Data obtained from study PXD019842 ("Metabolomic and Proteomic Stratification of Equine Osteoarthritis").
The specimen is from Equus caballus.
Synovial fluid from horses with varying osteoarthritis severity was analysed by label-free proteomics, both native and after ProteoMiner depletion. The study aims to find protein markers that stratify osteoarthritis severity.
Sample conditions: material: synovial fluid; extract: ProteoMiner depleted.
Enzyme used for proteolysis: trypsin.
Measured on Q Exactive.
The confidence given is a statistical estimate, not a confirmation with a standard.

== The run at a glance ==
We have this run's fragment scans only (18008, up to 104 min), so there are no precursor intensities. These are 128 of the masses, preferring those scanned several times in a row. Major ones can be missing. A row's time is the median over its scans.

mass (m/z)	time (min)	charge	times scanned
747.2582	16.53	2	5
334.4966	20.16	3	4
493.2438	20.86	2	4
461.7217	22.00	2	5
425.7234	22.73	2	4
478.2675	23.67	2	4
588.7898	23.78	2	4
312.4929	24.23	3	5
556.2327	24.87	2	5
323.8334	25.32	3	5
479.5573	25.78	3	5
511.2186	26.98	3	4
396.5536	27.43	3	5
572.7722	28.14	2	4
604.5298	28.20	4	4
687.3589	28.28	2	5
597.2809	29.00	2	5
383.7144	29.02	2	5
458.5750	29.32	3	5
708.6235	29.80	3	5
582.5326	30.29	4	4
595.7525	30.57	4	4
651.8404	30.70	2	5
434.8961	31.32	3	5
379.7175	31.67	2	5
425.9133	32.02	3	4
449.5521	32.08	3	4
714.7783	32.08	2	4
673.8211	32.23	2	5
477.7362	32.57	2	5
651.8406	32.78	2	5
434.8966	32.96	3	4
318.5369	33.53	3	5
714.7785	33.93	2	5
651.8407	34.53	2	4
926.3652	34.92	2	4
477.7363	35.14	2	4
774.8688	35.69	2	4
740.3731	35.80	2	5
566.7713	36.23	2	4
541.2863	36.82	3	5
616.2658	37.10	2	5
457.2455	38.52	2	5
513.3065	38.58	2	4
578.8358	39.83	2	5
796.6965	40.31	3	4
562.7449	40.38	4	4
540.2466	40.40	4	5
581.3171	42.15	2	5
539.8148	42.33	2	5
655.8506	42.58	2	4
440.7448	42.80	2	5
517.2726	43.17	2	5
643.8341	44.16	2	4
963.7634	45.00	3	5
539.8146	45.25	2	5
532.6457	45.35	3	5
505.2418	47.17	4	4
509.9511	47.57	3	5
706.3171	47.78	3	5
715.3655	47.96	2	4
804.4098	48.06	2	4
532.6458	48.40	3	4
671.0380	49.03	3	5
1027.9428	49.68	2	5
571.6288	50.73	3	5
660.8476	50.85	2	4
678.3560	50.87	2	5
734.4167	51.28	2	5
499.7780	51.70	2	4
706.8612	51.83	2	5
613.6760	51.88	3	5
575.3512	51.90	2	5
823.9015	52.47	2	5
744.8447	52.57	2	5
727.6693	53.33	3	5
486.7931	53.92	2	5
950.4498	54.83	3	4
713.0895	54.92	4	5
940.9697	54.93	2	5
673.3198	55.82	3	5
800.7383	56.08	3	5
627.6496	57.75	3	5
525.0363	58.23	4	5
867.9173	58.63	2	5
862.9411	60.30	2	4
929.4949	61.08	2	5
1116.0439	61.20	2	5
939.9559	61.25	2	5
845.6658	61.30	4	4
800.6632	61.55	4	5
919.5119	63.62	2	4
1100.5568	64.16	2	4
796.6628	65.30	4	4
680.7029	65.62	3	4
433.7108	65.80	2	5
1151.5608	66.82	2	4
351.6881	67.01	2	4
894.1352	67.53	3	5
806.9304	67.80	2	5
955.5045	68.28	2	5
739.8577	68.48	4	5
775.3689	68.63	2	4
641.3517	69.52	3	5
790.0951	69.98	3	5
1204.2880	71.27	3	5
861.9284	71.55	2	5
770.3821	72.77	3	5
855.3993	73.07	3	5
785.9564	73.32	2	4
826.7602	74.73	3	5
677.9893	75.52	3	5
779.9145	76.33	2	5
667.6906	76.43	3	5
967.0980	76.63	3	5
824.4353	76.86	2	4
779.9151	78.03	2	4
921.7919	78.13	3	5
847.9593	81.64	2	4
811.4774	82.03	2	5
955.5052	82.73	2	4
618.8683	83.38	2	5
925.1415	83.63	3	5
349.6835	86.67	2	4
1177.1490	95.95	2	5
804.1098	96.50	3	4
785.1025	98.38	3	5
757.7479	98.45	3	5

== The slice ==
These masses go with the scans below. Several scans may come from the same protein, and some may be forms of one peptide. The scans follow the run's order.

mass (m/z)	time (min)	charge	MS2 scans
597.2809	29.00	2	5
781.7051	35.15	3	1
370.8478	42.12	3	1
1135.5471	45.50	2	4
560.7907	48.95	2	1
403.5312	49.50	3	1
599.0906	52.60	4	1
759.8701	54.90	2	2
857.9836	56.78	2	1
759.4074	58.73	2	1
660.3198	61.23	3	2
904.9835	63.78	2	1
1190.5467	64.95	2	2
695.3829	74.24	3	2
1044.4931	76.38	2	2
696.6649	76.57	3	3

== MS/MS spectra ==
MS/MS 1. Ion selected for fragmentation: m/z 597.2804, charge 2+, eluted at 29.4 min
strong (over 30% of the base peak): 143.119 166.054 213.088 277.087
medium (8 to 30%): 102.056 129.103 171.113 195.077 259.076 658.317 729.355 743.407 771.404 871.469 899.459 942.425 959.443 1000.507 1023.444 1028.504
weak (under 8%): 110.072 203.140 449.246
Ions assigned: y1 +M(+15.99) 166.054, y8 1023.444, b2 +AV 171.113, b6 658.317, b7 +L 771.404, b8 +Q 899.459, b9 +E 1028.504, y2-H2O 277.087, y8-CH4SO 959.443, a2 143.119, a7 743.407, a8 871.469, a9 1000.507, imm E 102.056
Suggested sequence: AVSDRELQEM(+15.99) (0.99)
Source protein: Clusterin (CLU, Q29482)

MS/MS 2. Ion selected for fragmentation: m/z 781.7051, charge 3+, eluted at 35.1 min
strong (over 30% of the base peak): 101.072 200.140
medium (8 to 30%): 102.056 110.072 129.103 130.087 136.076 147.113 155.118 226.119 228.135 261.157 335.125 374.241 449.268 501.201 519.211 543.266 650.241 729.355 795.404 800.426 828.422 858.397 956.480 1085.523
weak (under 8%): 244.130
Ions assigned: y1 +K 147.113, y2 +N 261.157, y3 +I 374.241, y7 795.404, b2 +(+57.02)-AV 228.135, b7 828.422, b8 +Q 956.480, b9 +E 1085.523, b9++ 543.266, y1-H2O 129.103, y1-NH3 130.087, y2-NH3 244.130, a1 101.072, a2 200.140, a7 800.426, imm E 102.056, imm Y 136.076
Suggested sequence: (+57.02)-AVSDRELQEM(+15.99)STQGSNYINK (0.40)
Source protein: Clusterin (CLU, Q29482), if the peptide is right

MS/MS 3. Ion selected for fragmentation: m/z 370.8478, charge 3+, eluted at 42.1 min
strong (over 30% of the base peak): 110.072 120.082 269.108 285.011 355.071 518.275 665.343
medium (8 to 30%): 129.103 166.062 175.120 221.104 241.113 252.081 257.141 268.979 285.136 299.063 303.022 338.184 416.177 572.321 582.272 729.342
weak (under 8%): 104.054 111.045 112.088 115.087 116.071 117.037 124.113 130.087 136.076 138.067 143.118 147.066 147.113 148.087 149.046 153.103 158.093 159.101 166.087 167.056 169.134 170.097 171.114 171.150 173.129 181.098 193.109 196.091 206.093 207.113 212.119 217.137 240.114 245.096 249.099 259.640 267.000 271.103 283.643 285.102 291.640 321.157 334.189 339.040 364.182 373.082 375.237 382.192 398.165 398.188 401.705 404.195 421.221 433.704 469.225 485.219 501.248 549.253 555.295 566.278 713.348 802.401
Ions assigned: y1 +R 175.120, y2 +Y 338.184, y3 +M(+15.99) 485.219, y4 +P 582.272, y4++ 291.640, y5 +F 729.342, y6++ +H 433.704, b3 +IMH 382.192, y1-NH3 158.093, y2-NH3 321.157, y3-CH4SO 421.221, y4-CH4SO 518.275, y4-CH4SO++ 259.640, y5-CH4SO 665.343, y6-CH4SO 802.401, y6-CH4SO++ 401.705, b3-H2O 364.182, a2 217.137, MHF internal 416.177, imm M 104.054, imm H 110.072, imm R-NH3 112.088, imm F 120.082, imm Y 136.076
Suggested sequence: IMHFPM(+15.99)YR (0.70) / IMHFP(+15.99)MYR (0.25)
The peaks do not settle the modification site.
Source protein: Clusterin (CLU, Q29482)

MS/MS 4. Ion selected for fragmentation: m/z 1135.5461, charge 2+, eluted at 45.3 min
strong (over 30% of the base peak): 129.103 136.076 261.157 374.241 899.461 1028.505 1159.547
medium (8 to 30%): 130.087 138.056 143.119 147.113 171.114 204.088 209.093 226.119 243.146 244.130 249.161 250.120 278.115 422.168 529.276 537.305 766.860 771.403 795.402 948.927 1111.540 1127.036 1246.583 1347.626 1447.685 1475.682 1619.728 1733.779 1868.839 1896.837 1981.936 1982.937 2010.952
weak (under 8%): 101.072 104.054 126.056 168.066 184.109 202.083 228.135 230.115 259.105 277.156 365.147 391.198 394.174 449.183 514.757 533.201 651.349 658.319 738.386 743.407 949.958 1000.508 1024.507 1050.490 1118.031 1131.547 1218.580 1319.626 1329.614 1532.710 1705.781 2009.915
Compared with scan 1, the neutral mass is about 1076.53 Da heavier. Shared peaks include that scan's b2, b6, b7, b8 and b9.
Ions assigned: y1 +K 147.113, y2 +N 261.157, y3 +I 374.241, y4 +Y 537.305, y5 +N 651.349, y6 +S 738.386, y7 +G 795.402, y9 +TQ 1024.507, y10 +S 1111.540, y18++ 1050.490, b2 +AV 171.114, b5 +SDR 529.276, b6 +E 658.319, b7 +L 771.403, b8 +Q 899.461, b9 +E 1028.505, b10 +M 1159.547, b11 +S 1246.583, b12 +T 1347.626, b13 +Q 1475.682, b14 +G 1532.710, b14++ 766.860, b15 +S 1619.728, b16 +N 1733.779, b17 +Y 1896.837, b17++ 948.927, b18 +I 2009.915, y1-H2O 129.103, y1-NH3 130.087, y2-H2O 243.146, y2-NH3 244.130, b12-H2O 1329.614, a2 143.119, a7 743.407, a9 1000.508, a10 1131.547, a11 1218.580, a12 1319.626, a13 1447.685, a16 1705.781, a18 1981.936, precursor-NH3++ 1127.036, SN internal 202.083, IN internal 228.135, TQ internal 230.115, YI-CO internal 249.161, NY-CO internal 250.120, GSN internal 259.105, YI internal 277.156, NY internal 278.115, SNY internal 365.147, NYI internal 391.198, GSNY internal 422.168, imm Q 101.072, imm M 104.054, imm Y 136.076, a18 isotope 1982.937
Suggested sequence: AVSDRELQEMSTQGSNYINK (0.99)
Source protein: Clusterin (CLU, Q29482)

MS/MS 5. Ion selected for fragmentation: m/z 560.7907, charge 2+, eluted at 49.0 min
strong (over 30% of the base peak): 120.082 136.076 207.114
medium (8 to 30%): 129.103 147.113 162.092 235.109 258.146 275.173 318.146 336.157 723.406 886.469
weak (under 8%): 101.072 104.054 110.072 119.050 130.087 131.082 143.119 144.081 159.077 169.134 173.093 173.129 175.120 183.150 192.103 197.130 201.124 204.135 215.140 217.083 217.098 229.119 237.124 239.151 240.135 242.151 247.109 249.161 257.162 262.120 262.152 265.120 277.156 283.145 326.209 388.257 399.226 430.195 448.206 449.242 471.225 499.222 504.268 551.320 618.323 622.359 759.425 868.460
Ions assigned: y1 +K 147.113, y2 +Q 275.173, y3 +L 388.257, y4 +Y 551.320, y5 +A 622.359, y6 +T 723.406, y7 +Y 886.469, b2 +SF 235.109, b4 +YT 499.222, y1-H2O 129.103, y1-NH3 130.087, y2-H2O 257.162, y2-NH3 258.146, y7-H2O 868.460, b2-H2O 217.098, a2 207.114, a4 471.225, TA internal 173.093, YT-CO internal 237.124, LQ internal 242.151, YT-H2O internal 247.109, YL-CO internal 249.161, YT internal 265.120, YL internal 277.156, YTA-H2O internal 318.146, YTA internal 336.157, TAYL internal 449.242, imm Q 101.072, imm F 120.082, imm Y 136.076
Suggested sequence: SFYTAYLQK (0.99)
Source protein: Sulfhydryl oxidase (QSOX1, A0A9L0S1K0)

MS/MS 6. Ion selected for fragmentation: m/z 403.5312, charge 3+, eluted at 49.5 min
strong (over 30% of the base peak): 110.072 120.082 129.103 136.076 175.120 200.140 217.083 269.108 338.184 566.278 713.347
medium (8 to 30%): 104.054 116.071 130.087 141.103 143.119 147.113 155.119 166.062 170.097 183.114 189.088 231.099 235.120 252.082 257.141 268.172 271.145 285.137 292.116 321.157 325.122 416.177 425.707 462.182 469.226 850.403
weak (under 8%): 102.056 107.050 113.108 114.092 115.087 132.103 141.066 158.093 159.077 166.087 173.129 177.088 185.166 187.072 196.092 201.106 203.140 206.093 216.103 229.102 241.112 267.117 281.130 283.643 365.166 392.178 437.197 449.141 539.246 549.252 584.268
Ions assigned: y1 +R 175.120, y2 +Y 338.184, y3 +M 469.226, y4 +P 566.278, y4++ 283.643, y5 +F 713.347, y6 +H 850.403, y6++ 425.707, y1-NH3 158.093, y2-NH3 321.157, y4-NH3 549.252, a2 200.140, PM-CO internal 201.106, PM internal 229.102, MH-CO internal 241.112, HF-CO internal 257.141, MH internal 269.108, HF internal 285.137, MHF internal 416.177, imm M 104.054, imm H 110.072, imm F 120.082, imm Y 136.076
Suggested sequence: NIMHFPMYR (0.99)
Source protein: Clusterin (CLU, Q29482)

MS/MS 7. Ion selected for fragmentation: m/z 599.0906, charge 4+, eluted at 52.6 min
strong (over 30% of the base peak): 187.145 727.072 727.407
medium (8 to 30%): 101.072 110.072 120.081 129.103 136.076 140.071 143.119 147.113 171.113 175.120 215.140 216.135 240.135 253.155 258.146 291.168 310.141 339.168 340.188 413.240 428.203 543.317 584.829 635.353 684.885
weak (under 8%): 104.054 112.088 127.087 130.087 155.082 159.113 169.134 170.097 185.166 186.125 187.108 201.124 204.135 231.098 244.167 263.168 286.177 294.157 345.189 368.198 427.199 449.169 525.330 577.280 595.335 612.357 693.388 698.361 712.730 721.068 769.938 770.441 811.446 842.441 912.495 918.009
Ions assigned: y1 +R 175.120, y4 +PPR 525.330, y4++ 263.168, y5 +S 612.357, y7++ +NV 413.240, y10++ +TLE 584.829, y11++ +T 635.353, y12++ +V 684.885, y14++ +GI 769.938, y17++ +PAQ 918.009, y19+++ +SR 693.388, y20+++ +T 727.072, b2 +TL 215.140, b7 727.407, b9 +QG 912.495, y5-NH3 595.335, a2 187.145, GI-CO internal 143.119, VS-CO internal 159.113, GI internal 171.113, VS internal 187.108, VT internal 201.124, TSR internal 345.189, imm Q 101.072, imm R-NH3 112.088, y14++ isotope 770.441
Suggested sequence: TLTSRPAQGIVTTLENVSPPRR (0.99)
Source protein: Fibronectin (FN1, Q28377)

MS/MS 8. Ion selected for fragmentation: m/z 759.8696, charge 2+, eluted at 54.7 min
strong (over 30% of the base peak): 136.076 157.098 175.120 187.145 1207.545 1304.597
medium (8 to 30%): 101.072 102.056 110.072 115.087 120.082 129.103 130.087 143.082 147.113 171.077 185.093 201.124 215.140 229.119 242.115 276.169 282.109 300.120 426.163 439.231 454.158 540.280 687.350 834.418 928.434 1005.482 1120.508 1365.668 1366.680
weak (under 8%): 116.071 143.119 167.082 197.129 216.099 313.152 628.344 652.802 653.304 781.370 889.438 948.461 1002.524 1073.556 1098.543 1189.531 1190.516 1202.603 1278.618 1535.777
Ions assigned: y1 +R 175.120, y2 +T 276.169, y3 +Y 439.231, y4 +T 540.280, y5 +F 687.350, y6 +F 834.418, y7 +N 948.461, y8 +G 1005.482, y9 +D 1120.508, y10 +S 1207.545, y11 +P 1304.597, y11++ 652.802, b2 +TI 215.140, y10-H2O 1189.531, y10-NH3 1190.516, b2-H2O 197.129, a2 187.145, PS-CO internal 157.098, PS-H2O internal 167.082, PS internal 185.093, PSD-H2O internal 282.109, PSD internal 300.120, imm F 120.082, imm Y 136.076, y11++ isotope 653.304
Suggested sequence: TIPSDGNFFTYTR (0.99)
Source protein: Aldehyde dehydrogenase 1A1 (ALDH1A1, P15437)

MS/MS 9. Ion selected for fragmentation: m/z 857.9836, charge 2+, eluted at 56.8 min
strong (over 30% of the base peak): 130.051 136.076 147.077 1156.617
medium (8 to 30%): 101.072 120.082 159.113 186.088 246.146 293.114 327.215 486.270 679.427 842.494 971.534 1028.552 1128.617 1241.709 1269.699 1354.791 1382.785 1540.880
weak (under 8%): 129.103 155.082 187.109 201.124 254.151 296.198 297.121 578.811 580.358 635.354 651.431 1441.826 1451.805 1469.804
Ions assigned: y1 +Q 147.077, y2 +V 246.146, b3 +GLR 327.215, b6 +PGV 580.358, b7 +V 679.427, b8 +Y 842.494, b9 +E 971.534, b9++ 486.270, b10 +G 1028.552, b11 +Q 1156.617, b11++ 578.811, b12 +L 1269.699, b12++ 635.354, b13 +I 1382.785, b14 +S 1469.804, y1-NH3 130.051, b14-H2O 1451.805, a7 651.431, a11 1128.617, a12 1241.709, a13 1354.791, a14 1441.826, PG internal 155.082, SV-CO internal 159.113, GQ internal 186.088, SV internal 187.109, IS internal 201.124, PGV internal 254.151, YE internal 293.114, imm Q 101.072, imm Y 136.076
Suggested sequence: GLRPGVVYEGQLISVQ (0.99)
Source protein: Fibronectin (FN1, Q28377)

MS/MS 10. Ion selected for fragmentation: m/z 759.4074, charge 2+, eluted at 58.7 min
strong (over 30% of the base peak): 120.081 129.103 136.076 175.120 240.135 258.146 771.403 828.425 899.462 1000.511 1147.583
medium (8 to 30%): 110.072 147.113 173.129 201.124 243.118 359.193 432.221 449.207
Ions assigned: y1 +R 175.120, y3 +QE 432.221, y6 +PLE 771.403, y7 +G 828.425, y8 +A 899.462, y9 +T 1000.511, y10 +F 1147.583, b3 +GSL 258.146, b3-H2O 240.135, SL-CO internal 173.129, SL internal 201.124, imm F 120.081
Suggested sequence: GSLLFTAGPLEQER (0.99)
Source protein: Biliverdin reductase A (BLVRA, A0A9L0T5K6)

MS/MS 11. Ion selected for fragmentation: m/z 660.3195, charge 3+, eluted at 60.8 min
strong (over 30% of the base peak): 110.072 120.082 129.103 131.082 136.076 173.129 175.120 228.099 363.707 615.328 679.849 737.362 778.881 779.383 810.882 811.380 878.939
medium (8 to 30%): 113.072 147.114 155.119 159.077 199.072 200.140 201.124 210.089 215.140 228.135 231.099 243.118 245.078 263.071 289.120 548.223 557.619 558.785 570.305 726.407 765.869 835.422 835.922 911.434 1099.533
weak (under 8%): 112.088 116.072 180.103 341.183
Ions assigned: y1 +R 175.120, y4 +FFT 570.305, y5 +R 726.407, y5++ 363.707, y8++ +FQD 558.785, y9++ +L 615.328, y10++ +E 679.849, y11++ +D 737.362, y12++ +M(+15.99) 810.882, b2 +AS 159.077, y8-NH3 1099.533, y12-CH4SO++ 778.881, b3-H2O 228.099, b4-H2O 341.183, a2 131.082, imm R-NH3 112.088, imm F 120.082, y12-CH4SO++ isotope 779.383, y12++ isotope 811.380
Suggested sequence: ASSIM(+15.99)DELFQDRFFTR (0.99)
Source protein: Clusterin (CLU, Q29482)

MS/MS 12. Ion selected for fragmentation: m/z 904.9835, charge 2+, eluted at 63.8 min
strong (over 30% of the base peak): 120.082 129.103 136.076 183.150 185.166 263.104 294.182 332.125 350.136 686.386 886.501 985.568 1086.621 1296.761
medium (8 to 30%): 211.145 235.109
Ions assigned: y6 686.386, y8 +TV 886.501, y9 +V 985.568, y10 +T 1086.621, y12 +PI 1296.761, b2 +FD 263.104, b3 +S 350.136, b3-H2O 332.125, a2 235.109, PI-CO internal 183.150, PI internal 211.145, imm F 120.082, imm Y 136.076
Suggested sequence: FDSYPITVTVPEVVSR (0.90)
Source protein: Clusterin (CLU, Q29482)

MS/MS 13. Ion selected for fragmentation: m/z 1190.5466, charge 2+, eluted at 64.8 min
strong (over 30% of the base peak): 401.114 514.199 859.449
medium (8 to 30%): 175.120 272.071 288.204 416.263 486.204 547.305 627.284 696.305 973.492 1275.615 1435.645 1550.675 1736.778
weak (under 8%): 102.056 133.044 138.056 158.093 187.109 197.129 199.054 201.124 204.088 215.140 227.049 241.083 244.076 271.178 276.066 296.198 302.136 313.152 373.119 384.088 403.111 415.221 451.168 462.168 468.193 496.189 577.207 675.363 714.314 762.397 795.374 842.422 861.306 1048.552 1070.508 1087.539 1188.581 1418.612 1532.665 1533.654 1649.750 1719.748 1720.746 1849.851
Ions assigned: y1 +R 175.120, y2 +L 288.204, y3 +Q 416.263, y4 +M 547.305, y5 +Q 675.363, y6 +S 762.397, y7 +P 859.449, y8 +N 973.492, y9 +N 1087.539, y10 +T 1188.581, y11 +S 1275.615, y12 +C(+57.02) 1435.645, y13 +D 1550.675, y14 +V 1649.750, y15 +S 1736.778, y16 +L 1849.851, y1-NH3 158.093, y2-NH3 271.178, y7-NH3 842.422, y9-NH3 1070.508, y12-NH3 1418.612, y13-H2O 1532.665, y13-NH3 1533.654, y15-NH3 1719.748, b2-NH3 272.071, b3-NH3 401.114, b4-NH3 514.199, b5-NH3 627.284, b6-NH3 714.314, a1 133.044, SV internal 187.109, LS internal 201.124, DC(+57.02) internal 276.066, SVD internal 302.136, PSQ internal 313.152, LSVD internal 415.221, SVDC(+57.02) internal 462.168, imm E 102.056, y15-NH3 isotope 1720.746
Suggested sequence: C(+57.02)QEILSVDC(+57.02)STNNPSQMQLR (0.95)
Source protein: Clusterin (CLU, Q29482)

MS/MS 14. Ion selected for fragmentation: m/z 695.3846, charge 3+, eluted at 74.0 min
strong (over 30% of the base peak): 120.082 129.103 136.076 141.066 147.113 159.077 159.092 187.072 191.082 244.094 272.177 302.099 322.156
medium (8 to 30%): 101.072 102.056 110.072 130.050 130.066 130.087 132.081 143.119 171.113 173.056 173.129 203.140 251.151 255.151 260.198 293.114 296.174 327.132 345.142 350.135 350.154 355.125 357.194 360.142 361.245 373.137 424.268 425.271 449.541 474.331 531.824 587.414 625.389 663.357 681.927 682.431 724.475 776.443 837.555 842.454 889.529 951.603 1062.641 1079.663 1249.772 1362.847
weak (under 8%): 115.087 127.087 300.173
Ions assigned: y1 +K 147.113, y2 +L 260.198, y3 +T 361.245, y4 +L 474.331, y5 +L 587.414, y6 +H 724.475, y7 +L 837.555, y8 +N 951.603, y9 +Q 1079.663, y11 +GL 1249.772, y11++ 625.389, y12 +L 1362.847, y12++ 681.927, b2 +AD 187.072, b3 +G 244.094, b4 +E 373.137, y1-H2O 129.103, y1-NH3 130.087, y9-NH3 1062.641, y9-NH3++ 531.824, b4-H2O 355.125, a2 159.077, a4 345.142, LG-CO internal 143.119, LG internal 171.113, DG internal 173.056, LH internal 251.151, WL-CO internal 272.177, EY internal 293.114, WL internal 300.173, DGE internal 302.099, YW-CO internal 322.156, GEY internal 350.135, YW internal 350.154, WLG internal 357.194, imm Q 101.072, imm E 102.056, imm H 110.072, imm Y 136.076, imm W 159.092, y12++ isotope 682.431
Suggested sequence: ADGEYWLGLQNLHLLTLK (0.99)
Source protein: Microfibril-associated glycoprotein 4 (MFAP4, A0A3Q2HNH0)

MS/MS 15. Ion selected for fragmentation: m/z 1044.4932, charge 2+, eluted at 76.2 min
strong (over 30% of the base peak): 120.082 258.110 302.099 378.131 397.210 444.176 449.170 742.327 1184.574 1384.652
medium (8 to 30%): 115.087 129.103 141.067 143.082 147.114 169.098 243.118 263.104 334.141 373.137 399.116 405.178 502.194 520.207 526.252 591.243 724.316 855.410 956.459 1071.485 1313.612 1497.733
Ions assigned: y1 +K 147.114, y3 +SY 397.210, y4 +E 526.252, y6 +SE 742.327, y7 +L 855.410, y8 +T 956.459, y9 +D 1071.485, y10 +L 1184.574, y11 +E 1313.612, y12 +A 1384.652, y13 +I 1497.733, b2 +AA 143.082, b4 +FD 405.178, b5 +D 520.207, b6 +A 591.243, y1-H2O 129.103, y6-H2O 724.316, b5-H2O 502.194, a2 115.087, FD internal 263.104, DDA internal 302.099, AFD internal 334.141, FDD internal 378.131, AFDD internal 449.170, imm F 120.082
Suggested sequence: AAFDDAIAELDTLSEESYK (0.99)
Source protein: 14-3-3 protein epsilon (YWHAE, F6XA04)

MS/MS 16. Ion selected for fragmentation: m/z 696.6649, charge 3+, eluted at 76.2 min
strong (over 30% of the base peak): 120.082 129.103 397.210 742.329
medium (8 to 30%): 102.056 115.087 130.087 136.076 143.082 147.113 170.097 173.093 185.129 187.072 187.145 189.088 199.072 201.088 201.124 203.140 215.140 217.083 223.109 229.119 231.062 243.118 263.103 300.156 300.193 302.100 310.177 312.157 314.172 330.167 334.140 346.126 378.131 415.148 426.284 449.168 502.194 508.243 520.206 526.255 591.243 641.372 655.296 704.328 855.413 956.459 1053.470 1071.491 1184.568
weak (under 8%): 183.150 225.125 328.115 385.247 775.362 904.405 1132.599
The same neutral mass as scan 15, at another charge and at about the same time. Shared peaks include that scan's y1, y3, y4, y6, y7, y8, y9 and y10.
Ions assigned: y1 +K 147.113, y2 +Y 310.177, y3 +S 397.210, y4 +E 526.255, y5 +E 655.296, y6 +S 742.329, y7 +L 855.413, y8 +T 956.459, y9 +D 1071.491, y10 +L 1184.568, b2 +AA 143.082, b5 +FDD 520.206, b6 +A 591.243, b7 +I 704.328, b8 +A 775.362, b9 +E 904.405, y1-H2O 129.103, y1-NH3 130.087, y4-H2O 508.243, y9-H2O 1053.470, b5-H2O 502.194, a2 115.087, AE-CO internal 173.093, AI internal 185.129, DA internal 187.072, TL-CO internal 187.145, DT-CO internal 189.088, DT-H2O internal 199.072, AE internal 201.088, LS internal 201.124, TL internal 215.140, DT internal 217.083, LD internal 229.119, DD internal 231.062, FD internal 263.103, DAI internal 300.156, DDA internal 302.100, LDT-H2O internal 312.157, IAE internal 314.172, SEE-H2O internal 328.115, LDT internal 330.167, AFD internal 334.140, SEE internal 346.126, FDD internal 378.131, AFDD internal 449.168, imm E 102.056, imm F 120.082, imm Y 136.076
Suggested sequence: AAFDDAIAELDTLSEESYK (0.99)
Source protein: 14-3-3 protein epsilon (YWHAE, F6XA04)

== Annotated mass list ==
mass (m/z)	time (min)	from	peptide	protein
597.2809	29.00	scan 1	AVSDRELQEM(+15.99)	CLU
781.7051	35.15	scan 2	(+57.02)-AVSDRELQEM(+15.99)STQGSNYINK (only a guess)	CLU, if the peptide is right
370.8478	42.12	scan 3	IMHFPM(+15.99)YR (site uncertain)	CLU
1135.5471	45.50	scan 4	AVSDRELQEMSTQGSNYINK	CLU
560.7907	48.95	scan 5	SFYTAYLQK	QSOX1
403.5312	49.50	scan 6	NIMHFPMYR	CLU
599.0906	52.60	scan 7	TLTSRPAQGIVTTLENVSPPRR	FN1
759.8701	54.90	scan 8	TIPSDGNFFTYTR	ALDH1A1
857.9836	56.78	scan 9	GLRPGVVYEGQLISVQ	FN1
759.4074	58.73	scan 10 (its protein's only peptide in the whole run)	GSLLFTAGPLEQER	BLVRA (rests on one peptide)
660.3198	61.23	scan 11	ASSIM(+15.99)DELFQDRFFTR	CLU
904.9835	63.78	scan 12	FDSYPITVTVPEVVSR	CLU
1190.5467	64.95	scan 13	C(+57.02)QEILSVDC(+57.02)STNNPSQMQLR	CLU
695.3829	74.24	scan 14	ADGEYWLGLQNLHLLTLK	MFAP4
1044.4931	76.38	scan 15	AAFDDAIAELDTLSEESYK	YWHAE
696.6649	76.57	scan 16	AAFDDAIAELDTLSEESYK	YWHAE

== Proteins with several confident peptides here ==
- Scans 1, 3, 4, 6, 11, 12 and 13: 7 peptides of Clusterin (CLU, Q29482). These scans cover residues 24-43, 182-197, 228-236, 305-324 and 410-425 of its 449 residues. Scan 2 may belong here too.
- Scans 7 and 9: 2 peptides of Fibronectin (FN1, Q28377). These scans cover residues 670-685 and 1889-1910 of its 2477 residues.